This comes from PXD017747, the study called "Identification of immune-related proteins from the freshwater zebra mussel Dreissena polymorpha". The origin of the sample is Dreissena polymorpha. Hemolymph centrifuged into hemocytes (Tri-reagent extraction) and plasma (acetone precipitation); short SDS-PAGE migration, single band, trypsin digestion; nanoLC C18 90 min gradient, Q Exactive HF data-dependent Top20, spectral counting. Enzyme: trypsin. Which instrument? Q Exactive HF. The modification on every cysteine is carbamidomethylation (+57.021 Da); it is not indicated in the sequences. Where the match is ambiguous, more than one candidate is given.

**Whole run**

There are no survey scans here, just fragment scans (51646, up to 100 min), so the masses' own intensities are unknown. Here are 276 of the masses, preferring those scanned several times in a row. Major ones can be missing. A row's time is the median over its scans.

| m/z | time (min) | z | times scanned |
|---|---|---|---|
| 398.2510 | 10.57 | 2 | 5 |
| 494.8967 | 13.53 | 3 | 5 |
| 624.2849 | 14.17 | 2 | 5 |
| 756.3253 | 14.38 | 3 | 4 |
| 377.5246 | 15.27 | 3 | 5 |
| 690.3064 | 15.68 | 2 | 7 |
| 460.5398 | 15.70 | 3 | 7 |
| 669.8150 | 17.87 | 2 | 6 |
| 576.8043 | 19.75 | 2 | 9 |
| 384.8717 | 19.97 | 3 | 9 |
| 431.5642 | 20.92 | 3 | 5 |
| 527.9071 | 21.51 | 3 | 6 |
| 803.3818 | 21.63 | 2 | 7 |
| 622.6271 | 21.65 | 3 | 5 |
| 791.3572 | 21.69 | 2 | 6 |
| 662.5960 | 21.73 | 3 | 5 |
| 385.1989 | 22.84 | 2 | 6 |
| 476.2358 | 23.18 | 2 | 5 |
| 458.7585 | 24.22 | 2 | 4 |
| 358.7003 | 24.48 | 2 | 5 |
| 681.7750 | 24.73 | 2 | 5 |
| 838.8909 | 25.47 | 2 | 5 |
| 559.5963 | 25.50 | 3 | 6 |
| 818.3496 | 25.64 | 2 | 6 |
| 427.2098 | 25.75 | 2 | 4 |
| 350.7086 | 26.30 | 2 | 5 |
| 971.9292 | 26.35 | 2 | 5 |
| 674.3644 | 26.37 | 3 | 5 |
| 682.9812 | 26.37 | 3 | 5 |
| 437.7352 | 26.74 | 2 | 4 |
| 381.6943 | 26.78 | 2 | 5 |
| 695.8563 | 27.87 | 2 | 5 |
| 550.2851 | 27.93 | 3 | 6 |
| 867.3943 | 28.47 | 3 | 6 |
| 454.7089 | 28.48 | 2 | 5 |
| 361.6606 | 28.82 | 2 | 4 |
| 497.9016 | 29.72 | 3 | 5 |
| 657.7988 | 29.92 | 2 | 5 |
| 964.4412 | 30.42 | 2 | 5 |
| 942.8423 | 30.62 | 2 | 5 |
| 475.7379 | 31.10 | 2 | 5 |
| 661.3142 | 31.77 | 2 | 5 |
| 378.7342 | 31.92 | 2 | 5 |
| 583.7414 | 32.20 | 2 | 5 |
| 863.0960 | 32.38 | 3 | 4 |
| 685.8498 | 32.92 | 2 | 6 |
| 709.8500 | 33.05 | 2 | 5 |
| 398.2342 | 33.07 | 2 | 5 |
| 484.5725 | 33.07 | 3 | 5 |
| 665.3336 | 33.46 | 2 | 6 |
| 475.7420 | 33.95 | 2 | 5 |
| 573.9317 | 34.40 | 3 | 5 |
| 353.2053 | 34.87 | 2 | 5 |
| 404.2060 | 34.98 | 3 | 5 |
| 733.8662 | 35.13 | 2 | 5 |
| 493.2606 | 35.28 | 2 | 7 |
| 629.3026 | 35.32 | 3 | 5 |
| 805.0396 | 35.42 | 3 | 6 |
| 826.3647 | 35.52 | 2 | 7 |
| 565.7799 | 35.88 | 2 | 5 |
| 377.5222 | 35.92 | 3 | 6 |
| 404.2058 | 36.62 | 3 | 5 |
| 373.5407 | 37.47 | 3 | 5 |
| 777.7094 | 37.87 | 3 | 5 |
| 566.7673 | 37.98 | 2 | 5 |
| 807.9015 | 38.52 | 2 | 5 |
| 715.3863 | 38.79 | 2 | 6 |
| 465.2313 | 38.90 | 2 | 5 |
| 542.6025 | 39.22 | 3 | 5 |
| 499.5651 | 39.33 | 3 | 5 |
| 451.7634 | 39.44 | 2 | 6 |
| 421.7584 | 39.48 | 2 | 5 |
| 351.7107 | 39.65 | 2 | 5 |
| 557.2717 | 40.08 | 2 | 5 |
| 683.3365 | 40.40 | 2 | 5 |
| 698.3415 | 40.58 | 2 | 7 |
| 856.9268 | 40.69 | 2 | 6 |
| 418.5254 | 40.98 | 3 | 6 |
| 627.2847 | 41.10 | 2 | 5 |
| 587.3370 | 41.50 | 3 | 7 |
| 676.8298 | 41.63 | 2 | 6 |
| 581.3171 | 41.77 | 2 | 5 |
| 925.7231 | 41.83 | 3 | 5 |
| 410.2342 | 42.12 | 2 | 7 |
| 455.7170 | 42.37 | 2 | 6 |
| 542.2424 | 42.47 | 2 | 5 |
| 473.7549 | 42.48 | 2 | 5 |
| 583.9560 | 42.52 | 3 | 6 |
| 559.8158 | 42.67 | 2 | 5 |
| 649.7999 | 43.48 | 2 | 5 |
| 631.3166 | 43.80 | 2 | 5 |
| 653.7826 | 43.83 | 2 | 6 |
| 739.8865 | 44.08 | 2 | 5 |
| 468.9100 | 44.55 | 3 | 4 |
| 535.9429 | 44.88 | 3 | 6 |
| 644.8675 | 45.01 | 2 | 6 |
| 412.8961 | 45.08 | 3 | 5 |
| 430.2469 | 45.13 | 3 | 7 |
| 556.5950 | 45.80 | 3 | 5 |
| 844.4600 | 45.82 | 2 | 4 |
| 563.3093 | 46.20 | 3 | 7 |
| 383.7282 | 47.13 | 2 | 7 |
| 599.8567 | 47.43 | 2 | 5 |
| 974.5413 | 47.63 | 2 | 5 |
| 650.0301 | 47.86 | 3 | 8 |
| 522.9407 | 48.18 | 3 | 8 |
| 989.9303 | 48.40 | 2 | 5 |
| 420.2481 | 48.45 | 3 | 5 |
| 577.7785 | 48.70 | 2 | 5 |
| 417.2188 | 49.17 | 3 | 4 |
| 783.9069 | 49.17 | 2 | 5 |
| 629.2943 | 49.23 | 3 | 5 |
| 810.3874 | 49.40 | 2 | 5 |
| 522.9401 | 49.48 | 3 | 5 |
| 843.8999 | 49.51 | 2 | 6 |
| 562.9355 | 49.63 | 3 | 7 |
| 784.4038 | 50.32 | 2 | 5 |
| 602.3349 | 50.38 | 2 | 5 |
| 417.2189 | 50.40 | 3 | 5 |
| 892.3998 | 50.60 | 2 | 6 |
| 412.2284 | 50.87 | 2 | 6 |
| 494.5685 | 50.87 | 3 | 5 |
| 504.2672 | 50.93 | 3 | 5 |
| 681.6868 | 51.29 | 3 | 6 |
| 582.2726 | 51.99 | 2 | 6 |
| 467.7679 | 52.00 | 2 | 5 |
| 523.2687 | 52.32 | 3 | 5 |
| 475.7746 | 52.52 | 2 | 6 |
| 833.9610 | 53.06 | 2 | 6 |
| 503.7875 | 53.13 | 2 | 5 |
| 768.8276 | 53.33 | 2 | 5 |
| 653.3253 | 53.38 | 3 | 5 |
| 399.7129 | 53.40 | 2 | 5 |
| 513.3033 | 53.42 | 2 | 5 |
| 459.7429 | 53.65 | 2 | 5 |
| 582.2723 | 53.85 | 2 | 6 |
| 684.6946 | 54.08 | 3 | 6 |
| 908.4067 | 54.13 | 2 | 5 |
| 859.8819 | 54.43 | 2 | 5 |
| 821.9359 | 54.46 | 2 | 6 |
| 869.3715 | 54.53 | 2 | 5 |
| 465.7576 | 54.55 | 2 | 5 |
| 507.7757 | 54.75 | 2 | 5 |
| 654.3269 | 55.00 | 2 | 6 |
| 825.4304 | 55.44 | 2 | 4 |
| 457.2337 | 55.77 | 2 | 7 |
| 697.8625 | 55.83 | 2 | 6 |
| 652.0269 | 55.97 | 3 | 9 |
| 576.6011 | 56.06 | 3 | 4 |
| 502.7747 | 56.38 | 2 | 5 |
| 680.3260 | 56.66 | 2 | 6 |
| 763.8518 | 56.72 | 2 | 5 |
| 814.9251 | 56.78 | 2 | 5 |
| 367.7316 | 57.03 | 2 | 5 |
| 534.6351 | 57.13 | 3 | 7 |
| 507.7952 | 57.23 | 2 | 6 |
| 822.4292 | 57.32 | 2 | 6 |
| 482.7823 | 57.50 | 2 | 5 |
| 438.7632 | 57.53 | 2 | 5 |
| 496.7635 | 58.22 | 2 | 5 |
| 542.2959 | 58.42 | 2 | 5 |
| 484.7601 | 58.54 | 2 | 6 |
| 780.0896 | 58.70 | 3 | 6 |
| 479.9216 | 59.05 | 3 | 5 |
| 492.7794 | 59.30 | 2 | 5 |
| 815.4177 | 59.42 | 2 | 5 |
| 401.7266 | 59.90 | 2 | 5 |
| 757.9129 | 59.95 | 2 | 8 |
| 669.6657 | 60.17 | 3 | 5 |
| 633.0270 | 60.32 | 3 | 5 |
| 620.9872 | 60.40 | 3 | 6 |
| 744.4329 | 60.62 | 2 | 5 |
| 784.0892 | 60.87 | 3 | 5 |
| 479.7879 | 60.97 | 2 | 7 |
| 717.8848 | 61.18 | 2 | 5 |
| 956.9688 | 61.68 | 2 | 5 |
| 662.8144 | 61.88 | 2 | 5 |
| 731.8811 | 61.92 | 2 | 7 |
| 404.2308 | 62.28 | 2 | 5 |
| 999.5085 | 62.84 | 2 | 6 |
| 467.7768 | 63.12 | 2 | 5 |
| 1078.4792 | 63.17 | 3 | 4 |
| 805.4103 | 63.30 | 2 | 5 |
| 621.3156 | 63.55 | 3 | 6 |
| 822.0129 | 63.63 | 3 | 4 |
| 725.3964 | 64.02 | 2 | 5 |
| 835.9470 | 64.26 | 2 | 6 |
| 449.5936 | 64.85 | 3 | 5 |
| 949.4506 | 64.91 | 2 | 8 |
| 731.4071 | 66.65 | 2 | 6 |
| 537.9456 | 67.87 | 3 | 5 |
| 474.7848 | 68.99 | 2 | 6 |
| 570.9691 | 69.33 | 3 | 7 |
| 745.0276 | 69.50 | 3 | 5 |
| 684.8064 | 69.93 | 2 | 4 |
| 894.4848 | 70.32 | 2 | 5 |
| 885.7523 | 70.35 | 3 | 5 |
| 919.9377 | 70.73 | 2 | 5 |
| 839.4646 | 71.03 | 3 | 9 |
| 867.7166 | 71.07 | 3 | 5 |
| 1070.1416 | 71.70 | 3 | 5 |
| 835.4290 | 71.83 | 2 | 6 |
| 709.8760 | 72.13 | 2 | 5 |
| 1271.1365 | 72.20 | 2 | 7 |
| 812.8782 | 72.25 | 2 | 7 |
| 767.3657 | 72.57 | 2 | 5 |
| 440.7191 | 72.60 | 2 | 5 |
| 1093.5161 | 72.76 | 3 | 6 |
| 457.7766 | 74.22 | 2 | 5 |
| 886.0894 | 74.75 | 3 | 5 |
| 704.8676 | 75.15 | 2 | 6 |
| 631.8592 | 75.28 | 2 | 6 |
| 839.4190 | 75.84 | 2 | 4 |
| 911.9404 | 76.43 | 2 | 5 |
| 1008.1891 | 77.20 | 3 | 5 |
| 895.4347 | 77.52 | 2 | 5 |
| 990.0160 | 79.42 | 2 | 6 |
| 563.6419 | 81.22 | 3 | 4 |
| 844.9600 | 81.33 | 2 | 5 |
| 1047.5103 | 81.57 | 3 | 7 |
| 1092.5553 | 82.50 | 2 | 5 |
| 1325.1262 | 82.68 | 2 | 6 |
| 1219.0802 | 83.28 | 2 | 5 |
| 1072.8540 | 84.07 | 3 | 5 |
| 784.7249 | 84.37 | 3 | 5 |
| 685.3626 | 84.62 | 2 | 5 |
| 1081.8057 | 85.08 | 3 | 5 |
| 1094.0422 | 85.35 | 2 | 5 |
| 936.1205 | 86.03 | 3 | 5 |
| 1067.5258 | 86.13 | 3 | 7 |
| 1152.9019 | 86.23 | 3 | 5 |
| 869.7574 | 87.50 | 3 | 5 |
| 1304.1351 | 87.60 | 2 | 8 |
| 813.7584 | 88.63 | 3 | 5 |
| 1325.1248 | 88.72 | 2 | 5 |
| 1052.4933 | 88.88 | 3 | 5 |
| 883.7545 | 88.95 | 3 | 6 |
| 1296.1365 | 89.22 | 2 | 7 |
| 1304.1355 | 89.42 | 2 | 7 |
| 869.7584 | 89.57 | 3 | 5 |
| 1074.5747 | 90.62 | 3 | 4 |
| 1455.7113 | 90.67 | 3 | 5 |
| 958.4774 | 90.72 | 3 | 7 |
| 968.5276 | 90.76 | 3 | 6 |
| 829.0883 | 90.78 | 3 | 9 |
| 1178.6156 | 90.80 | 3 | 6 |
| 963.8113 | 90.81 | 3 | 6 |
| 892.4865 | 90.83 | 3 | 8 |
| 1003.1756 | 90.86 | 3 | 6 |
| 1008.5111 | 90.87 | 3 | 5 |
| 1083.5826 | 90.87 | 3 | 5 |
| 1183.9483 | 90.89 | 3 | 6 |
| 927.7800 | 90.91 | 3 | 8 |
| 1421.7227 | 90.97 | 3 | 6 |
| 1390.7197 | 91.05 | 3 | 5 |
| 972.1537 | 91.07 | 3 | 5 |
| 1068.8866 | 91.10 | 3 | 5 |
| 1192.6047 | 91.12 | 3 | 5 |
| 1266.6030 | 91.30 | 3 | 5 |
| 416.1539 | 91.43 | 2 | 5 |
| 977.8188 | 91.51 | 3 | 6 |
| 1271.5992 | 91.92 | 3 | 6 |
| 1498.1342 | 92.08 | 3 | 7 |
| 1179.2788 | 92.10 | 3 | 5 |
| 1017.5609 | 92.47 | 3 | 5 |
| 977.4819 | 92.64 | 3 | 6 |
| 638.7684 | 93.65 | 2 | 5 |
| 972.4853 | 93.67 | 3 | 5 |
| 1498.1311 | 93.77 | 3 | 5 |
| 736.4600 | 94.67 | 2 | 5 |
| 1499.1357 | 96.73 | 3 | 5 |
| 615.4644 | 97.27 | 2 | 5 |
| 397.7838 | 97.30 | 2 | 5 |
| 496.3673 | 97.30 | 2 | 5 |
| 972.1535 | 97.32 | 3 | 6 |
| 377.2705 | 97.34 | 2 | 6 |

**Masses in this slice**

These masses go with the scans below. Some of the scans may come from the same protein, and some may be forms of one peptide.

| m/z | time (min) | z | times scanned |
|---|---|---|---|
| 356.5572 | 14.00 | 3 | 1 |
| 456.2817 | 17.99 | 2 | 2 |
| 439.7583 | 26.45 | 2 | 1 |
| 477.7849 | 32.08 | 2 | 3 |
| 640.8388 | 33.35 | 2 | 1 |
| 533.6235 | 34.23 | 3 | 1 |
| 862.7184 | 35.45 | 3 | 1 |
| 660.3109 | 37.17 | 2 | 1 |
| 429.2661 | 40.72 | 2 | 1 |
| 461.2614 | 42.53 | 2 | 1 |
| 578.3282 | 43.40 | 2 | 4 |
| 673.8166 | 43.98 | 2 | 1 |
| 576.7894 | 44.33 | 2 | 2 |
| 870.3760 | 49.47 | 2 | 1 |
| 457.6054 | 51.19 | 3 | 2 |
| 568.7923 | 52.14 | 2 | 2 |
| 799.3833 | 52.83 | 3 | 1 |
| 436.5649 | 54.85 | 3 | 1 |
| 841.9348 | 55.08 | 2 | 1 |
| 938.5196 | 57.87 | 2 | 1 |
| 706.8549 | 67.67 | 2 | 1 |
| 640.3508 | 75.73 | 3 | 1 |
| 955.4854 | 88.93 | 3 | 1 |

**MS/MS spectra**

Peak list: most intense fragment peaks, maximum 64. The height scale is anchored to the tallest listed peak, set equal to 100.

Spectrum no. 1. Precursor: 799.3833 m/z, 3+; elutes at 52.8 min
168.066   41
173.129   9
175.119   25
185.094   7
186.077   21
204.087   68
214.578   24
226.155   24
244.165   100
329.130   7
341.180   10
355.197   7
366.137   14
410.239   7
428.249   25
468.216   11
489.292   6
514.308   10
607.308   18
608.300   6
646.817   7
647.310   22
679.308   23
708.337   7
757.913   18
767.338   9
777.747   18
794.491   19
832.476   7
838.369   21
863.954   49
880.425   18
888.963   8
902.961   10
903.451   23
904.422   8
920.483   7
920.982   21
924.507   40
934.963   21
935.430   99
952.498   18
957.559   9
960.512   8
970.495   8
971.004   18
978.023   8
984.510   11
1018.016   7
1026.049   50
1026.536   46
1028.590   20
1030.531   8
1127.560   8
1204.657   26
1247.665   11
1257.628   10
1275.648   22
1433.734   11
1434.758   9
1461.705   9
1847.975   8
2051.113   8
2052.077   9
Peak labels:
| m/z | ion |
|---|---|
| 607.31 | y6 |
| 767.34 | y7 |
| 838.37 | y8 |
| 935.43 | y9 |
| 468.22 | y9++ |
| 794.49 | b7 |
| 957.56 | b8 |
| 1028.59 | b9 |
| 1275.65 | b11 |
| 1461.71 | b12 |
| 1257.63 | b11-H2O |
| 173.13 | a2 |
| 1247.67 | a11 |
| 1433.73 | a12 |
| 329.13 | int PAC |
Peptide: VTNRPILYACSWPACSGSQTK [90%]

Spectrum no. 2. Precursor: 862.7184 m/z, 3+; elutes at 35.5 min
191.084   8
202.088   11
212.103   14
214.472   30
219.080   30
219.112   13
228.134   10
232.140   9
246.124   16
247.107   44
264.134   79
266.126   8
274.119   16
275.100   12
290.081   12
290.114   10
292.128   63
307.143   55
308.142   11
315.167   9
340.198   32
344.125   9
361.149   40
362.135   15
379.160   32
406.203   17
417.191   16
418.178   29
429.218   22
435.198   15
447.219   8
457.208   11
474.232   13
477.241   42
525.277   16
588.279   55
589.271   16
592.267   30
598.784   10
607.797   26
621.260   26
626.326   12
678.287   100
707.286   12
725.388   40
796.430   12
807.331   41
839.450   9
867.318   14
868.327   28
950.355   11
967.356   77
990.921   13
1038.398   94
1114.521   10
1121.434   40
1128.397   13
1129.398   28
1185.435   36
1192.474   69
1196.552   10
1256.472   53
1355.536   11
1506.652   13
Peak labels:
| m/z | ion |
|---|---|
| 307.14 | y2 |
| 435.20 | y3 |
| 621.26 | y5 |
| 678.29 | y6 |
| 807.33 | y7 |
| 967.36 | y8 |
| 1038.40 | y9 |
| 1185.44 | y10 |
| 1256.47 | y11 |
| 1355.54 | y12 |
| 990.92 | y18++ |
| 292.13 | b2 |
| 379.16 | b3 |
| 290.11 | y2-NH3 |
| 417.19 | y3-H2O |
| 418.18 | y3-NH3 |
| 1121.43 | y10-CH4SO |
| 1192.47 | y11-CH4SO |
| 274.12 | b2-H2O |
| 275.10 | b2-NH3 |
| 361.15 | b3-H2O |
| 362.14 | b3-NH3 |
| 474.23 | b4-H2O |
| 588.28 | b5-H2O |
| 589.27 | b5-NH3 |
| 607.80 | b11-NH3++ |
| 264.13 | a2 |
| 191.08 | int AM[Oxidation]-CO |
| 212.10 | int NP |
| 219.08 | int AM[Oxidation] |
| 228.13 | int IN |
| 290.08 | int CE |
| 315.17 | int SIN |
| 340.20 | int PNK |
| 525.28 | int PNKAN |
| 626.33 | int PNKANT |
Peptide: QYSINPNKANTVAM[Oxidation]ACEGGEQCK [99%]

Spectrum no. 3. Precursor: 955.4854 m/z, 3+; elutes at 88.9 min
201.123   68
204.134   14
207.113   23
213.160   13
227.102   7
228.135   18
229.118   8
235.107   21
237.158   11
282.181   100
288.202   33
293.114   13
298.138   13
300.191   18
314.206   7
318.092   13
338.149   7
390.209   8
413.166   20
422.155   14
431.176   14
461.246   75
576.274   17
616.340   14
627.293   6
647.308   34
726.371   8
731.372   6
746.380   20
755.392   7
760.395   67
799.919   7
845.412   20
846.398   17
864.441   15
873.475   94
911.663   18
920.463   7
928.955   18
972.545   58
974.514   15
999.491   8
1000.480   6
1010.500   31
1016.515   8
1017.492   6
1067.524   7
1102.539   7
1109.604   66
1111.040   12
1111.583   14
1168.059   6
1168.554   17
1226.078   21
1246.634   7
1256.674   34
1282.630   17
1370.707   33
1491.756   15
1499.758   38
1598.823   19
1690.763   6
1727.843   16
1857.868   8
Peak labels:
| m/z | ion |
|---|---|
| 390.21 | y4 |
| 461.25 | y5 |
| 576.27 | y6 |
| 647.31 | y7 |
| 760.40 | y8 |
| 873.48 | y9 |
| 972.55 | y10 |
| 1109.60 | y11 |
| 1256.67 | y12 |
| 1370.71 | y13 |
| 1499.76 | y14 |
| 1598.82 | y15 |
| 799.92 | y15++ |
| 864.44 | y16++ |
| 928.96 | y17++ |
| 1010.50 | y18++ |
| 1168.06 | y21++ |
| 201.12 | b2 |
| 300.19 | b3 |
| 282.18 | b3-H2O |
| 213.16 | int VL |
| 229.12 | int LD |
| 293.11 | int YE |
| 314.21 | int TVL |
| 318.09 | int DDS |
| 422.16 | int YEE |
| 431.18 | int LDDS |
| 1168.55 | y21++ isotope |
Peptide: VTVLDDSLYEEVENFHVILADATGGR isolated at M+2 [90%]

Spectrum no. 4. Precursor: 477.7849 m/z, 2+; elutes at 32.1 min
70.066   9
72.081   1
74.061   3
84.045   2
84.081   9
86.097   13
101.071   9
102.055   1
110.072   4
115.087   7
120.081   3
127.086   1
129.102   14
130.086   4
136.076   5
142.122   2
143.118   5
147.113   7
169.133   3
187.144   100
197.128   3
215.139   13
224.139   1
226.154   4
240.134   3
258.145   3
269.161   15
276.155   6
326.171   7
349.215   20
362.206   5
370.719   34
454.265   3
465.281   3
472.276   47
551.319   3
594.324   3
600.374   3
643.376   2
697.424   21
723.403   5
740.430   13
Peak labels:
| m/z | ion |
|---|---|
| 147.11 | y1 |
| 276.16 | y2 |
| 472.28 | y4 |
| 643.38 | y5 |
| 740.43 | y6 |
| 370.72 | y6++ |
| 215.14 | b2 |
| 129.10 | y1-H2O |
| 130.09 | y1-NH3 |
| 258.15 | y2-H2O |
| 454.27 | y4-H2O |
| 723.40 | y6-NH3 |
| 362.21 | y6-NH3++ |
| 197.13 | b2-H2O |
| 465.28 | b4-H2O |
| 74.06 | a1 |
| 187.14 | a2 |
| 269.16 | int PK[Carbamyl] |
| 326.17 | int PVE |
| 594.32 | int PK[Carbamyl]PVE |
| 70.07 | immonium P |
| 72.08 | immonium V |
| 84.05 | immonium E-H2O |
| 84.08 | immonium K-NH3 |
| 86.10 | immonium L/I |
| 102.06 | immonium E |
Peptide: TLPK[Carbamyl]PVEK [90%]

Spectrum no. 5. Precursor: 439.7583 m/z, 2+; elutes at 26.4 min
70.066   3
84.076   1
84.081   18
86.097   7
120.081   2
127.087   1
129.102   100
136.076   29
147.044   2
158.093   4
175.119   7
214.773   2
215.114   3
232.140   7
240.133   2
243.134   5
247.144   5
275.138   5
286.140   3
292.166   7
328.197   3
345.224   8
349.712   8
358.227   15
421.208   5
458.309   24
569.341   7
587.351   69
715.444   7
Peak labels:
| m/z | ion |
|---|---|
| 175.12 | y1 |
| 232.14 | y2 |
| 345.22 | y3 |
| 458.31 | y4 |
| 587.35 | y5 |
| 715.44 | y6 |
| 358.23 | y6++ |
| 292.17 | b2 |
| 421.21 | b3 |
| 158.09 | y1-NH3 |
| 215.11 | y2-NH3 |
| 328.20 | y3-NH3 |
| 569.34 | y5-H2O |
| 349.71 | y6-NH3++ |
| 275.14 | b2-NH3 |
| 243.13 | int EL |
| 84.08 | immonium K-NH3 |
| 86.10 | immonium L/I |
| 136.08 | immonium Y |
Peptide: YKELLGR [99%]

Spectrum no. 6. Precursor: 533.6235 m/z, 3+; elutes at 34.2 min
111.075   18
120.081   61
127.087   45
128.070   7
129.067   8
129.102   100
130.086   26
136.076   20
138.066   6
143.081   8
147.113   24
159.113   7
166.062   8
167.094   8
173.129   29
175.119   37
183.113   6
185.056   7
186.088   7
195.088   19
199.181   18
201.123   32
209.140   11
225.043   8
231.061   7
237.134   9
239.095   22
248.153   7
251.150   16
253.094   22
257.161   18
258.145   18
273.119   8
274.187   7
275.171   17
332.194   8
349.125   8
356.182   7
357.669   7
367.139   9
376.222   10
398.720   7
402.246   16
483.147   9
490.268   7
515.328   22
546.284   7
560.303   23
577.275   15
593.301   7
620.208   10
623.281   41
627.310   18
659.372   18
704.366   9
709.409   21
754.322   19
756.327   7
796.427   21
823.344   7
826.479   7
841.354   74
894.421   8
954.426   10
Peak labels:
| m/z | ion |
|---|---|
| 147.11 | y1 |
| 275.17 | y2 |
| 332.19 | y3 |
| 560.30 | y5 |
| 659.37 | y6 |
| 796.43 | y7 |
| 398.72 | y7++ |
| 593.30 | b5 |
| 129.10 | y1-H2O |
| 130.09 | y1-NH3 |
| 257.16 | y2-H2O |
| 258.15 | y2-NH3 |
| 199.18 | a2 |
Peptide: IIHDNPIHVVEGQK [90%]

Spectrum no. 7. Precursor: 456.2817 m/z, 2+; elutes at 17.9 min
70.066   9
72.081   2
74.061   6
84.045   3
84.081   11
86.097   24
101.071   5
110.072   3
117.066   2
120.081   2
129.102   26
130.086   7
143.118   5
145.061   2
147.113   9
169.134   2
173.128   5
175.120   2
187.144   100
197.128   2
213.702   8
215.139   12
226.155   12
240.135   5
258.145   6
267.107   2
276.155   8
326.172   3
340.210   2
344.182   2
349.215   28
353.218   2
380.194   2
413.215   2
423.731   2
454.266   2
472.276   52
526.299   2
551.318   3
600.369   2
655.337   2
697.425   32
Against scan 4, this peptide measures about 43.01 Da lighter. Recurring here: that scan's b2, y1, y2 and y4. Moved by the same mass, divided by the ion's charge: scan 4's y5 to 600.37, y6 to 697.43, y6++ to 349.22.
Peak labels:
| m/z | ion |
|---|---|
| 147.11 | y1 |
| 276.16 | y2 |
| 472.28 | y4 |
| 600.37 | y5 |
| 697.43 | y6 |
| 349.22 | y6++ |
| 215.14 | b2 |
| 129.10 | y1-H2O |
| 130.09 | y1-NH3 |
| 258.15 | y2-H2O |
| 454.27 | y4-H2O |
| 340.21 | y6-H2O++ |
| 197.13 | b2-H2O |
| 74.06 | a1 |
| 187.14 | a2 |
| 226.16 | int PK |
| 326.17 | int PVE |
| 551.32 | int PKPVE |
| 70.07 | immonium P |
| 72.08 | immonium V |
| 84.05 | immonium E-H2O |
| 84.08 | immonium K-NH3 |
| 86.10 | immonium L/I |
Peptide: TLPKPVEK [98%]

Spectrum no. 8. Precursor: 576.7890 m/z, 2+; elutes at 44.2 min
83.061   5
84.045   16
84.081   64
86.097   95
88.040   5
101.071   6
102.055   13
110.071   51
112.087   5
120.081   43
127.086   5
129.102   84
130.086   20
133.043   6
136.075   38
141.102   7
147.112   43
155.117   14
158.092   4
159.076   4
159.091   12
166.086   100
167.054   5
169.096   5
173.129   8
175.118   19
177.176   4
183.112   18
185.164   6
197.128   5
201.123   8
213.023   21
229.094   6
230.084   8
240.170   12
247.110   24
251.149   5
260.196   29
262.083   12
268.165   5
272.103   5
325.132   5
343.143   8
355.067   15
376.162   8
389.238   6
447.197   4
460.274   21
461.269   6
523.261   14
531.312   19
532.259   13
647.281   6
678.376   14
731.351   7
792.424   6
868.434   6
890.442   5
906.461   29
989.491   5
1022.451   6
Peak labels:
| m/z | ion |
|---|---|
| 147.11 | y1 |
| 260.20 | y2 |
| 389.24 | y3 |
| 460.27 | y4 |
| 531.31 | y5 |
| 678.38 | y6 |
| 792.42 | y7 |
| 906.46 | y8 |
| 247.11 | b2 |
| 129.10 | y1-H2O |
| 130.09 | y1-NH3 |
| 183.11 | b2-CH4SO |
| 343.14 | b3-H2O |
| 376.16 | int NNF |
| 447.20 | int NNFA |
| 84.05 | immonium E-H2O |
| 84.08 | immonium K-NH3 |
| 86.10 | immonium L/I |
| 102.06 | immonium E |
| 120.08 | immonium F |
Peptide: VM[Oxidation]NNFAAELK [99%]

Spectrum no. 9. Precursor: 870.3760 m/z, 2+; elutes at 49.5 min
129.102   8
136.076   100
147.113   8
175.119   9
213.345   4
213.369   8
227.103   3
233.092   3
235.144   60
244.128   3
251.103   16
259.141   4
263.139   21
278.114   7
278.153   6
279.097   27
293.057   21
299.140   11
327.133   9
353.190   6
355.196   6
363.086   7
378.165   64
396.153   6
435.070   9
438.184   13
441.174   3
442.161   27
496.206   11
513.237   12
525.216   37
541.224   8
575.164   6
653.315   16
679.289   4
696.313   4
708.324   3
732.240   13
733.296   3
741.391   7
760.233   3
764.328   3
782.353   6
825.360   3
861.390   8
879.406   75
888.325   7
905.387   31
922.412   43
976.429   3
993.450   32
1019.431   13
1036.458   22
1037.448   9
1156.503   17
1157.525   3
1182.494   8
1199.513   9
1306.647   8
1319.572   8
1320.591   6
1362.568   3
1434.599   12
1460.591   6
Peak labels:
| m/z | ion |
|---|---|
| 147.11 | y1 |
| 278.15 | y2 |
| 438.18 | y3 |
| 525.22 | y4 |
| 696.31 | y5 |
| 825.36 | y6 |
| 922.41 | y7 |
| 1036.46 | y8 |
| 1199.51 | y9 |
| 1362.57 | y10 |
| 263.14 | b2 |
| 378.17 | b3 |
| 541.22 | b4 |
| 129.10 | y1-H2O |
| 679.29 | y5-NH3 |
| 905.39 | y7-NH3 |
| 1019.43 | y8-NH3 |
| 1182.49 | y9-NH3 |
| 1460.59 | y11-NH3 |
| 235.14 | a2 |
| 513.24 | a4 |
| 227.10 | int PE |
| 251.10 | int YD-CO |
| 259.14 | int K[Carbamyl]S |
| 278.11 | int YN |
| 279.10 | int YD |
| 299.14 | int YY-CO |
| 327.13 | int YY |
| 441.17 | int YYN |
| 442.16 | int YDY |
| 136.08 | immonium Y |
Peptide: VYDYYNPEK[Carbamyl]SCMK [90%]

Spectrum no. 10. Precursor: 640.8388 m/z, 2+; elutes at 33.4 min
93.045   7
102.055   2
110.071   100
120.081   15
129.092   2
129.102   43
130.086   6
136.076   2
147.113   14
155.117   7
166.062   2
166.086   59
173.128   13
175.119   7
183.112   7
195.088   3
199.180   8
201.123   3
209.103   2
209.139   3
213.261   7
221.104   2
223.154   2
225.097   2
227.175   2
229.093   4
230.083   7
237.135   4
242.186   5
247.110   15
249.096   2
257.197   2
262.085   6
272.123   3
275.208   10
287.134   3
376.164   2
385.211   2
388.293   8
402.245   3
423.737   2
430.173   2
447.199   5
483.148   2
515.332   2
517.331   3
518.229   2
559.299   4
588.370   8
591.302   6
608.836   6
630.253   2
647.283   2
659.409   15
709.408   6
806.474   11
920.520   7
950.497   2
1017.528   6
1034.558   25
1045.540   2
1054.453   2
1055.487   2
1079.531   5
Compared with scan 8, the neutral mass is about 128.10 Da heavier. Recurring here: that scan's b2 and y1. Shifted by that mass: scan 8's y2 to 388.29 (y3 here), y3 to 517.33 (y4 here), y4 to 588.37 (y5 here), y5 to 659.41 (y6 here), y6 to 806.47 (y7 here).
Peak labels:
| m/z | ion |
|---|---|
| 147.11 | y1 |
| 275.21 | y2 |
| 388.29 | y3 |
| 517.33 | y4 |
| 588.37 | y5 |
| 659.41 | y6 |
| 806.47 | y7 |
| 920.52 | y8 |
| 1034.56 | y9 |
| 591.30 | y10++ |
| 247.11 | b2 |
| 129.10 | y1-H2O |
| 130.09 | y1-NH3 |
| 257.20 | y2-H2O |
| 1017.53 | y9-NH3 |
| 559.30 | y10-CH4SO++ |
| 183.11 | b2-CH4SO |
| 608.84 | precursor-CH4SO++ |
| 272.12 | int AAE |
| 376.16 | int NNF |
| 385.21 | int AAEL |
| 447.20 | int NNFA |
| 102.06 | immonium E |
| 120.08 | immonium F |
Peptide: VM[Oxidation]NNFAAELKK [99%]

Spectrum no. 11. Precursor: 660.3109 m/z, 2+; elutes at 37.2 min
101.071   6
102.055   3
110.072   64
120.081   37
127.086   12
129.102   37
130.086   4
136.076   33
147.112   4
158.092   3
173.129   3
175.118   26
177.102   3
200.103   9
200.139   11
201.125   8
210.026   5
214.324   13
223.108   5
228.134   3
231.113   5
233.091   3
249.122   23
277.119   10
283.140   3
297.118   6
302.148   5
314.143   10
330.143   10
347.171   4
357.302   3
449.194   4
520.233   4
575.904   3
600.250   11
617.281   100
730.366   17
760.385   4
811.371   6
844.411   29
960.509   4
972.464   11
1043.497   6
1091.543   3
Peak labels:
| m/z | ion |
|---|---|
| 175.12 | y1 |
| 449.19 | y3 |
| 520.23 | y4 |
| 617.28 | y5 |
| 730.37 | y6 |
| 844.41 | y7 |
| 972.46 | y8 |
| 1043.50 | y9 |
| 277.12 | b2 |
| 158.09 | y1-NH3 |
| 600.25 | y5-NH3 |
| 330.14 | b3-H2O |
| 102.06 | a1 |
| 249.12 | a2 |
| 200.10 | int AQ |
| 200.14 | int NL-CO |
| 228.13 | int NL |
| 283.14 | int PAN |
| 314.14 | int AQN |
| 347.17 | int FAQ |
| 101.07 | immonium Q |
| 120.08 | immonium F |
Peptide: EFAQNLPANCR [99%]

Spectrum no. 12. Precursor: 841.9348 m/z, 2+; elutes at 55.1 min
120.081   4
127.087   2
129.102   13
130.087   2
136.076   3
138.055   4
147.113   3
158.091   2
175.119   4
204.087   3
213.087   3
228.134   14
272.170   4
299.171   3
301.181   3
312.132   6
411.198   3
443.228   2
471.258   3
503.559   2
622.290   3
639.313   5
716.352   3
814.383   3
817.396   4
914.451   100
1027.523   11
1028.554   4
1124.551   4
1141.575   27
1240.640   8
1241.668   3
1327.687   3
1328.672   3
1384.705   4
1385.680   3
Peak labels:
| m/z | ion |
|---|---|
| 175.12 | y1 |
| 272.17 | y2 |
| 471.26 | y4 |
| 716.35 | y6 |
| 817.40 | y7 |
| 914.45 | y8 |
| 1027.52 | y9 |
| 1141.58 | y10 |
| 1240.64 | y11 |
| 1327.69 | y12 |
| 1384.71 | y13 |
| 228.13 | b2 |
| 299.17 | b3 |
| 443.23 | b5 |
| 158.09 | y1-NH3 |
| 1124.55 | y10-NH3 |
| 639.31 | b7-NH3 |
Peptide: INAGSVNIPTNMQAPR [99%]

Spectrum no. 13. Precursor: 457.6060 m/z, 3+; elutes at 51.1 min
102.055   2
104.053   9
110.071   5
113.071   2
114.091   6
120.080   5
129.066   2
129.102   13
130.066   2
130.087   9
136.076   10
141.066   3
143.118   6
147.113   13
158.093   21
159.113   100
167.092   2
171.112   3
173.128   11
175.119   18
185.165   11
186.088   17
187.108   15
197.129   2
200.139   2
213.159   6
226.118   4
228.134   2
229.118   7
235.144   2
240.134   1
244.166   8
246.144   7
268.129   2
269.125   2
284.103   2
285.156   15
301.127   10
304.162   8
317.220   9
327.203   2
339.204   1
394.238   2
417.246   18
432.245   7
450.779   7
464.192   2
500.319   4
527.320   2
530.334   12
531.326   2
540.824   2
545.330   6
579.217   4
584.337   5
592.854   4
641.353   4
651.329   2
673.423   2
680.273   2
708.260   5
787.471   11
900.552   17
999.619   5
Peak labels:
| m/z | ion |
|---|---|
| 175.12 | y1 |
| 304.16 | y2 |
| 432.25 | y3 |
| 545.33 | y4 |
| 673.42 | y5 |
| 787.47 | y6 |
| 394.24 | y6++ |
| 900.55 | y7 |
| 450.78 | y7++ |
| 229.12 | b2 |
| 584.34 | b5 |
| 158.09 | y1-NH3 |
| 527.32 | y4-H2O |
| 102.06 | immonium E |
Peptide: DIEILNKIKER [99%]

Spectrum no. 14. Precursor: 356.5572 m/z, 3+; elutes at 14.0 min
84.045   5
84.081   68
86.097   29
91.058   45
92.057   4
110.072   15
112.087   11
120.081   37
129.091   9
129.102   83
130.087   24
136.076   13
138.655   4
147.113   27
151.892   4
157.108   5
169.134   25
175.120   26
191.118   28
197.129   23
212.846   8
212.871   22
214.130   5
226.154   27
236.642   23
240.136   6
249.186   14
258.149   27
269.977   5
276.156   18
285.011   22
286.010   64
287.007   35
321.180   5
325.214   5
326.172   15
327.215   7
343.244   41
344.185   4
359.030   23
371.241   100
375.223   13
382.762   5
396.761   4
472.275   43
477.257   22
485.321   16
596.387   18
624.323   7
Against scan 7, the neutral mass is about 156.10 Da heavier. Shared peaks include that scan's y1, y2 and y4. Shifted by that mass: that scan's b2 to 371.24 (b3 here).
Peak labels:
| m/z | ion |
|---|---|
| 147.11 | y1 |
| 276.16 | y2 |
| 375.22 | y3 |
| 472.28 | y4 |
| 236.64 | y4++ |
| 371.24 | b3 |
| 596.39 | b5 |
| 396.76 | b7++ |
| 129.10 | y1-H2O |
| 130.09 | y1-NH3 |
| 343.24 | a3 |
| 326.17 | int PVE |
| 84.05 | immonium E-H2O |
| 84.08 | immonium K-NH3 |
| 86.10 | immonium L/I |
| 112.09 | immonium R-NH3 |
Peptide: RTLPKPVEK [99%]

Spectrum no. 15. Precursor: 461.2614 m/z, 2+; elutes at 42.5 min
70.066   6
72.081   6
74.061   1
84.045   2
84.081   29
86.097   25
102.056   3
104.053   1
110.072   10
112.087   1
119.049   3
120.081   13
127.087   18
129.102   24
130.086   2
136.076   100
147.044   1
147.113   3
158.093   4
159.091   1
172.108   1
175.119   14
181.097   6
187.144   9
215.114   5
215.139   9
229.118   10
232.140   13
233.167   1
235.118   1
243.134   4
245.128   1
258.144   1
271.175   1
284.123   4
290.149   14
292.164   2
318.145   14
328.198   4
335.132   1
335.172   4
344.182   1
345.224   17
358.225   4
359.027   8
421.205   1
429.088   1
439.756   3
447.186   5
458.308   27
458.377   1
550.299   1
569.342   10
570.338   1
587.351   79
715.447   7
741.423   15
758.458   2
Peak labels:
| m/z | ion |
|---|---|
| 175.12 | y1 |
| 232.14 | y2 |
| 345.22 | y3 |
| 458.31 | y4 |
| 587.35 | y5 |
| 715.45 | y6 |
| 358.23 | y6++ |
| 335.17 | b2 |
| 158.09 | y1-NH3 |
| 215.11 | y2-NH3 |
| 328.20 | y3-NH3 |
| 569.34 | y5-H2O |
| 318.15 | b2-NH3 |
| 447.19 | b3-NH3 |
| 215.14 | int EL-CO |
| 243.13 | int EL |
| 258.14 | int KE |
| 84.05 | immonium E-H2O |
| 84.08 | immonium K-NH3 |
| 86.10 | immonium L/I |
| 102.06 | immonium E |
| 112.09 | immonium R-NH3 |
| 136.08 | immonium Y |
Peptide: [Carbamyl]-YKELLGR [45%] or YK[Carbamyl]ELLGR [40%]

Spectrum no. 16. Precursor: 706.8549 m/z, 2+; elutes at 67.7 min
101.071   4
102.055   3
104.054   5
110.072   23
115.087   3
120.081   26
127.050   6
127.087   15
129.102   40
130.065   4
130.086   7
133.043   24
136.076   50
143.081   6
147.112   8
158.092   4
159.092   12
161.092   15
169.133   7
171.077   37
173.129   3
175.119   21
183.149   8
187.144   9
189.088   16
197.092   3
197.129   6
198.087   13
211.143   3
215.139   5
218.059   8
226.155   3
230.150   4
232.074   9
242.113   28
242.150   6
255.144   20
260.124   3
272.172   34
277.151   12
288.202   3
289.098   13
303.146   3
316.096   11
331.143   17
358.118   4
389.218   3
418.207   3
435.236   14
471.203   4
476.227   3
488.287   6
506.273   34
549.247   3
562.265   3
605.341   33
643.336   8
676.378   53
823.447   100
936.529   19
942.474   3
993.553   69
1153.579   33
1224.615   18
Peak labels:
| m/z | ion |
|---|---|
| 175.12 | y1 |
| 272.17 | y2 |
| 435.24 | y3 |
| 506.27 | y4 |
| 605.34 | y5 |
| 676.38 | y6 |
| 823.45 | y7 |
| 936.53 | y8 |
| 993.55 | y9 |
| 1153.58 | y10 |
| 1224.62 | y11 |
| 189.09 | b2 |
| 260.12 | b3 |
| 158.09 | y1-NH3 |
| 255.14 | y2-NH3 |
| 418.21 | y3-NH3 |
| 171.08 | b2-H2O |
| 242.11 | b3-H2O |
| 161.09 | a2 |
| 218.06 | int CG |
| 232.07 | int AC |
| 242.15 | int AVA |
| 289.10 | int ACG |
| 331.14 | int CGL |
| 389.22 | int GLFA |
| 120.08 | immonium F |
| 133.04 | immonium C(cam) |
| 136.08 | immonium Y |
Peptide: TSACGLFAVAYPR [99%]

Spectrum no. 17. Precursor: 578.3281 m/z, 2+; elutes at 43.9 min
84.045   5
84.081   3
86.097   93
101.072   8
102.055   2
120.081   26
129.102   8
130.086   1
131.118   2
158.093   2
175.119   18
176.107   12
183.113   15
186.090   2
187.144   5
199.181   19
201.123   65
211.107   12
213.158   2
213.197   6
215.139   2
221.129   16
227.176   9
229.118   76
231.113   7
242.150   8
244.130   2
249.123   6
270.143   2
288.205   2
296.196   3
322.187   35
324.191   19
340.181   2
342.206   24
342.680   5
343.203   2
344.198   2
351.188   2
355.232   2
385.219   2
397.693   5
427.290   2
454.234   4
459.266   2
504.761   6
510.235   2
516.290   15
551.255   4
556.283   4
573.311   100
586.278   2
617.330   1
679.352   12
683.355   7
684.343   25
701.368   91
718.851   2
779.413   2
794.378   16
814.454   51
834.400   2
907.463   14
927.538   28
Peak labels:
| m/z | ion |
|---|---|
| 175.12 | y1 |
| 288.21 | y2 |
| 459.27 | y4 |
| 516.29 | y5 |
| 573.31 | y6 |
| 701.37 | y7 |
| 351.19 | y7++ |
| 814.45 | y8 |
| 927.54 | y9 |
| 229.12 | b2 |
| 342.21 | b3 |
| 158.09 | y1-NH3 |
| 385.22 | y3-NH3 |
| 556.28 | y6-NH3 |
| 684.34 | y7-NH3 |
| 211.11 | b2-H2O |
| 324.19 | b3-H2O |
| 102.06 | a1 |
| 201.12 | a2 |
| 199.18 | int LL-CO |
| 213.16 | int VL |
| 227.18 | int LL |
| 242.15 | int LQ |
| 355.23 | int LLQ |
| 84.05 | immonium E-H2O |
| 86.10 | immonium L/I |
| 101.07 | immonium Q |
Peptide: EVLLQGGGNIR [99%]

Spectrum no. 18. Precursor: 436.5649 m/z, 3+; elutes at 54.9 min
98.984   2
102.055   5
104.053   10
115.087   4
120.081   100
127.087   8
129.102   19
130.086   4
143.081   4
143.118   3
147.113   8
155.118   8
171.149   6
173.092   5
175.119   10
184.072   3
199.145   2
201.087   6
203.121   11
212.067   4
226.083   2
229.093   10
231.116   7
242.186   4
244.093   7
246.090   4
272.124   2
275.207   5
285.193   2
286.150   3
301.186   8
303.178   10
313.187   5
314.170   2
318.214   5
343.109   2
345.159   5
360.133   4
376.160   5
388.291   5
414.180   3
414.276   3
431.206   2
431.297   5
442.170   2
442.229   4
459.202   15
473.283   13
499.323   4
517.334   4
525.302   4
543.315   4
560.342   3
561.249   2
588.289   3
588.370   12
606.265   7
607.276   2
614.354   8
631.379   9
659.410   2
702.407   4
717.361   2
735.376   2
Peak labels:
| m/z | ion |
|---|---|
| 147.11 | y1 |
| 318.21 | y2 |
| 431.30 | y3 |
| 560.34 | y4 |
| 631.38 | y5 |
| 231.12 | b2 |
| 345.16 | b3 |
| 459.20 | b4 |
| 606.27 | b5 |
| 129.10 | y1-H2O |
| 130.09 | y1-NH3 |
| 301.19 | y2-NH3 |
| 543.32 | y4-NH3 |
| 614.35 | y5-NH3 |
| 203.12 | a2 |
| 431.21 | a4 |
| 115.09 | int AA-CO |
| 143.08 | int AA |
| 173.09 | int AE-CO |
| 201.09 | int AE |
| 229.09 | int NN |
| 246.09 | int MN |
| 272.12 | int AAE |
| 285.19 | int LK[Carbamyl] |
| 314.17 | int AEL |
| 360.13 | int MNN |
| 376.16 | int NNF |
| 102.06 | immonium E |
| 104.05 | immonium M |
| 120.08 | immonium F |
Peptide: VMNNFAAELK[Carbamyl]K [90%]

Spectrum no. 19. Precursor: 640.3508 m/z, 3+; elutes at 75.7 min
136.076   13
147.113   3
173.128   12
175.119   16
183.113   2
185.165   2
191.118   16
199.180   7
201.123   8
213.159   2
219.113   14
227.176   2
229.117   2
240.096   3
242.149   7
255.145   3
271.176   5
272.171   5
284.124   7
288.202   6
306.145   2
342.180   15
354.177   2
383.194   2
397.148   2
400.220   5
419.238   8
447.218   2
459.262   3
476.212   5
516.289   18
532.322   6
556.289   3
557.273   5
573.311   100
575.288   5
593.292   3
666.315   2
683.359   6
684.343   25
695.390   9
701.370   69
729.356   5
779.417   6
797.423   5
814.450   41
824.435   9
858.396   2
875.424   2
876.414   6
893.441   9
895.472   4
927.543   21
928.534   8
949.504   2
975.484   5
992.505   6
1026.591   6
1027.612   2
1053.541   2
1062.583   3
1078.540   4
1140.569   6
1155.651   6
Against scan 17, the neutral mass is about 763.39 Da heavier. Recurring here: scan 17's y1, y2, y4, y5, y6, y7, y8 and y9. Moved by the same mass: scan 17's b2 to 992.51 (b9 here).
Peak labels:
| m/z | ion |
|---|---|
| 175.12 | y1 |
| 288.20 | y2 |
| 459.26 | y4 |
| 516.29 | y5 |
| 573.31 | y6 |
| 701.37 | y7 |
| 814.45 | y8 |
| 927.54 | y9 |
| 1026.59 | y10 |
| 1155.65 | y11 |
| 219.11 | b2 |
| 306.15 | b3 |
| 593.29 | b6 |
| 893.44 | b8 |
| 447.22 | b8++ |
| 992.51 | b9 |
| 271.18 | y2-NH3 |
| 556.29 | y6-NH3 |
| 684.34 | y7-NH3 |
| 797.42 | y8-NH3 |
| 476.21 | b5-H2O |
| 575.29 | b6-H2O |
| 875.42 | b8-H2O |
| 876.41 | b8-NH3 |
| 975.48 | b9-NH3 |
| 191.12 | a2 |
| 173.13 | int TV-CO |
| 183.11 | int TV-H2O |
| 185.17 | int VL-CO |
| 199.18 | int LL-CO |
| 201.12 | int TV |
| 213.16 | int VL |
| 227.18 | int LL |
| 229.12 | int EV |
| 242.15 | int LQ |
| 342.18 | int GGNI |
| 400.22 | int VK[Carbamyl]E |
Peptide: FASSTVK[Carbamyl]EVLLQGGGNIR [90%]

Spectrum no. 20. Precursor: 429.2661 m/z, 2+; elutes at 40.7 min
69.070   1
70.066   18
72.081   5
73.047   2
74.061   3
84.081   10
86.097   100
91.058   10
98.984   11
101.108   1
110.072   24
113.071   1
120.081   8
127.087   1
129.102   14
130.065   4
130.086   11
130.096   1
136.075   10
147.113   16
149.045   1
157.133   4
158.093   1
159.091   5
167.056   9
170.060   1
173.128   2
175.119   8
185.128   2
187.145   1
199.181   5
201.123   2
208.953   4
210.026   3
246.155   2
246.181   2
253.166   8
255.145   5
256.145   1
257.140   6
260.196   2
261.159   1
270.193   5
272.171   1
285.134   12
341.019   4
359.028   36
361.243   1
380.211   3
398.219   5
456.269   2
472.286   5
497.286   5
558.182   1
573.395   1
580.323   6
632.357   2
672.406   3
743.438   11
Peak labels:
| m/z | ion |
|---|---|
| 147.11 | y1 |
| 260.20 | y2 |
| 361.24 | y3 |
| 573.40 | y5 |
| 285.13 | b2 |
| 398.22 | b3 |
| 497.29 | b4 |
| 129.10 | y1-H2O |
| 130.09 | y1-NH3 |
| 380.21 | b3-H2O |
| 580.32 | b5-H2O |
| 257.14 | a2 |
| 173.13 | int VT-CO |
| 201.12 | int VT |
| 261.16 | int FL |
| 72.08 | immonium V |
| 74.06 | immonium T |
| 84.08 | immonium K-NH3 |
| 86.10 | immonium L/I |
| 101.11 | immonium K |
| 110.07 | immonium H |
| 120.08 | immonium F |
Peptide: HFLVTIK [55%]

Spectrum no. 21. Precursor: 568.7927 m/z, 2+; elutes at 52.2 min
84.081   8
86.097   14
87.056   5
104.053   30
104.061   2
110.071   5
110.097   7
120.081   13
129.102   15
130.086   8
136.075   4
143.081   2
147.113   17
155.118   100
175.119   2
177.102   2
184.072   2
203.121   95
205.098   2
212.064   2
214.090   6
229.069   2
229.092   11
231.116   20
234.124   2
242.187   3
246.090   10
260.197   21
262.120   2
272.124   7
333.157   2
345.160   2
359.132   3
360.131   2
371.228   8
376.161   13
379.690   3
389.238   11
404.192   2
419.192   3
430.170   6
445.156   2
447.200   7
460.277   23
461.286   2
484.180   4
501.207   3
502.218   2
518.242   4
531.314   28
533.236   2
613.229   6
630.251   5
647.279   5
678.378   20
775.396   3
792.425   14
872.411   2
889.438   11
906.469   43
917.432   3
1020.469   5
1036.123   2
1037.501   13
Relative to scan 8, this peptide measures about 15.99 Da lighter. Shared peaks include that scan's y1, y2, y3, y4, y5, y6, y7 and y8. Moved by the same mass: that scan's b2 to 231.12.
Peak labels:
| m/z | ion |
|---|---|
| 147.11 | y1 |
| 260.20 | y2 |
| 389.24 | y3 |
| 460.28 | y4 |
| 531.31 | y5 |
| 678.38 | y6 |
| 792.43 | y7 |
| 906.47 | y8 |
| 1037.50 | y9 |
| 231.12 | b2 |
| 345.16 | b3 |
| 129.10 | y1-H2O |
| 130.09 | y1-NH3 |
| 242.19 | y2-H2O |
| 371.23 | y3-H2O |
| 775.40 | y7-NH3 |
| 889.44 | y8-NH3 |
| 203.12 | a2 |
| 143.08 | int AA |
| 229.09 | int NN |
| 234.12 | int NF-CO |
| 246.09 | int MN |
| 262.12 | int NF |
| 272.12 | int AAE |
| 333.16 | int NFA |
| 360.13 | int MNN |
| 376.16 | int NNF |
| 404.19 | int NFAA |
| 419.19 | int FAAE |
| 447.20 | int NNFA |
| 84.08 | immonium K-NH3 |
| 86.10 | immonium L/I |
| 87.06 | immonium N |
| 104.05 | immonium M |
| 120.08 | immonium F |
Peptide: VMNNFAAELK [99%]

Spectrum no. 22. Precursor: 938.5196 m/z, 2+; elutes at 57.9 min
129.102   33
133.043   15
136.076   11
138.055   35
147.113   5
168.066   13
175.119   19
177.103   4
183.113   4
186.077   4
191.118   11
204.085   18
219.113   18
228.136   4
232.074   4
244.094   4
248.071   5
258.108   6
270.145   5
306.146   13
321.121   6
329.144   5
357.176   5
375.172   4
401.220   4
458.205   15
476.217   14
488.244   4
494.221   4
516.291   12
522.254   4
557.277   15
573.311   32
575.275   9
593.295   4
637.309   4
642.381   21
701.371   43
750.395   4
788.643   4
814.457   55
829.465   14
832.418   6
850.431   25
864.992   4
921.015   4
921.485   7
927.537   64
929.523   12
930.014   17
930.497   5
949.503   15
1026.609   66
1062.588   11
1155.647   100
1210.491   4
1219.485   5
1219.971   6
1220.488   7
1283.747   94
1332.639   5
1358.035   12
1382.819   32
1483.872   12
Compared with scan 19, the neutral mass is about 43.01 Da lighter. Recurring here: that scan's y1, y5, y6, y7, y8, y9, y10 and y11. Moved by the same mass: scan 19's b8 to 850.43, b9 to 949.50.
Peak labels:
| m/z | ion |
|---|---|
| 175.12 | y1 |
| 516.29 | y5 |
| 573.31 | y6 |
| 701.37 | y7 |
| 814.46 | y8 |
| 927.54 | y9 |
| 1026.61 | y10 |
| 1155.65 | y11 |
| 1283.75 | y12 |
| 642.38 | y12++ |
| 1382.82 | y13 |
| 1483.87 | y14 |
| 829.47 | y16++ |
| 864.99 | y17++ |
| 219.11 | b2 |
| 306.15 | b3 |
| 494.22 | b5 |
| 593.30 | b6 |
| 850.43 | b8 |
| 949.50 | b9 |
| 1062.59 | b10 |
| 375.17 | b4-H2O |
| 476.22 | b5-H2O |
| 575.28 | b6-H2O |
| 832.42 | b8-H2O |
| 191.12 | a2 |
| 929.52 | precursor-H2O++ |
| 930.01 | precursor-NH3++ |
| 228.14 | int NI |
Peptide: FASSTVKEVLLQGGGNIR [99%]

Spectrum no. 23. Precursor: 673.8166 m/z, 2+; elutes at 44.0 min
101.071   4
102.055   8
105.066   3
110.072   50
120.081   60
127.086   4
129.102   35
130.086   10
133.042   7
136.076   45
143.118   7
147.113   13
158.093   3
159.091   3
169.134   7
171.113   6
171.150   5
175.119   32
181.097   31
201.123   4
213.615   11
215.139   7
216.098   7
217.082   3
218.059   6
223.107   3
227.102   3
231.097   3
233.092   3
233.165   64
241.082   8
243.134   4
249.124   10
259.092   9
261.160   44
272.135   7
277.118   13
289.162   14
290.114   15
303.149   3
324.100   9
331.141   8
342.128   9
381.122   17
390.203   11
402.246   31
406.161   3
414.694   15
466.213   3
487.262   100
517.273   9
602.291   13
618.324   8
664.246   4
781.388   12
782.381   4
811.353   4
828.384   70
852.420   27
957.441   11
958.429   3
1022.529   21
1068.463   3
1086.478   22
Peak labels:
| m/z | ion |
|---|---|
| 175.12 | y1 |
| 289.16 | y2 |
| 487.26 | y4 |
| 602.29 | y5 |
| 828.38 | y7 |
| 414.69 | y7++ |
| 1086.48 | y9 |
| 261.16 | b2 |
| 390.20 | b3 |
| 158.09 | y1-NH3 |
| 272.14 | y2-NH3 |
| 811.35 | y7-NH3 |
| 1068.46 | y9-H2O |
| 233.17 | a2 |
| 216.10 | int TN |
| 227.10 | int EP |
| 231.10 | int EE-CO |
| 241.08 | int EE-H2O |
| 249.12 | int FE-CO |
| 259.09 | int EE |
| 277.12 | int FE |
| 342.13 | int PED |
| 406.16 | int FEE |
| 102.06 | immonium E |
| 120.08 | immonium F |
Peptide: LFEEPEDPTNR [99%]
Likely interfering peptide: YCGIAYTDQVR, 2+, precursor 673.31. Ions: b2 324.10, b3 381.12, y3 402.25, y4 517.27, y5 618.32, y6 781.39, y7 852.42, y9 1022.53

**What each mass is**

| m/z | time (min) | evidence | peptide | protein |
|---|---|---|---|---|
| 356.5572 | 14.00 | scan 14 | RTLPKPVEK | NTR domain-containing protein (A0A9D4I807) |
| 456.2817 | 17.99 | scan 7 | TLPKPVEK | NTR domain-containing protein (A0A9D4I807) |
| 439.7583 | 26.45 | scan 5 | YKELLGR | NTR domain-containing protein (A0A9D4I807) |
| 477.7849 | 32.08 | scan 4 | TLPK[Carbamyl]PVEK | NTR domain-containing protein (A0A9D4I807) |
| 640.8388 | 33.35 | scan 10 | VM[Oxidation]NNFAAELKK | NTR domain-containing protein (A0A9D4I807) |
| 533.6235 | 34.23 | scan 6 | IIHDNPIHVVEGQK | Calx-beta domain-containing protein (A0A9D4K552) |
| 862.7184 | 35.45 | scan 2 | QYSINPNKANTVAM[Oxidation]ACEGGEQCK | NTR domain-containing protein (A0A9D4I807) |
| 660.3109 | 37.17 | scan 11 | EFAQNLPANCR | Phosphatase PP2A regulatory subunit A/Splicing factor 3B subunit 1-like HEAT repeat domain-containing protein (A0A9D4C1Q3) |
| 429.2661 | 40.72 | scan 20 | HFLVTIK (uncertain) | Calx-beta domain-containing protein (A0A9D4K552), if the peptide is right |
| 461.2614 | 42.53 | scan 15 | [Carbamyl]-YKELLGR (site uncertain) | NTR domain-containing protein (A0A9D4I807) |
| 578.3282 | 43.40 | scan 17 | EVLLQGGGNIR | NTR domain-containing protein (A0A9D4I807) |
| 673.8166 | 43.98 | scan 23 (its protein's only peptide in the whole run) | LFEEPEDPTNR | Serine/threonine-protein phosphatase 2A 55 kDa regulatory subunit B (A0A9D4LEL6) (rests on one peptide) |
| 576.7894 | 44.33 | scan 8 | VM[Oxidation]NNFAAELK | NTR domain-containing protein (A0A9D4I807) |
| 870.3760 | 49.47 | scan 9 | VYDYYNPEK[Carbamyl]SCMK | NTR domain-containing protein (A0A9D4I807) |
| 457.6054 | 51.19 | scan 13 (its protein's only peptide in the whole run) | DIEILNKIKER | Paraneoplastic antigen Ma-like C-terminal domain-containing protein (A0A9D4BRY8) (rests on one peptide) |
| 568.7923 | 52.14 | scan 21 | VMNNFAAELK | NTR domain-containing protein (A0A9D4I807) |
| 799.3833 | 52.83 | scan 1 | VTNRPILYACSWPACSGSQTK | Alpha-galactosidase (A0A9D4K6V2) |
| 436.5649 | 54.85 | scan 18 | VMNNFAAELK[Carbamyl]K | NTR domain-containing protein (A0A9D4I807) |
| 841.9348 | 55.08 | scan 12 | INAGSVNIPTNMQAPR | Calx-beta domain-containing protein (A0A9D4K552) |
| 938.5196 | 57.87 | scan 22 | FASSTVKEVLLQGGGNIR | NTR domain-containing protein (A0A9D4I807) |
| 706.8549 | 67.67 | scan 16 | TSACGLFAVAYPR | Phosphatase PP2A regulatory subunit A/Splicing factor 3B subunit 1-like HEAT repeat domain-containing protein (A0A9D4C1Q3) |
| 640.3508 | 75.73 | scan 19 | FASSTVK[Carbamyl]EVLLQGGGNIR | NTR domain-containing protein (A0A9D4I807) |
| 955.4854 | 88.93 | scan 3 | VTVLDDSLYEEVENFHVILADATGGR isolated at M+2 | Calx-beta domain-containing protein (A0A9D4K552) |

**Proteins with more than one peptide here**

- Scans 2, 4, 5, 7, 8, 9, 10, 14, 15, 17, 18, 19, 21 and 22: 9 peptides of NTR domain-containing protein (DPMN_186243, A0A9D4I807). These scans cover residues 78-113, 144-152, 184-201 and 250-267 of its 273 residues.
- Scans 3, 6 and 12: 3 peptides of Calx-beta domain-containing protein (DPMN_106530, A0A9D4K552). These scans cover residues 856-885 and 1760-1785 of its 1802 residues. Scan 20 may belong here too.
- Scans 11 and 16: 2 peptides of Phosphatase PP2A regulatory subunit A/Splicing factor 3B subunit 1-like HEAT repeat domain-containing protein (DPMN_058194, A0A9D4C1Q3). These scans cover residues 187-199 and 350-360 of its 631 residues.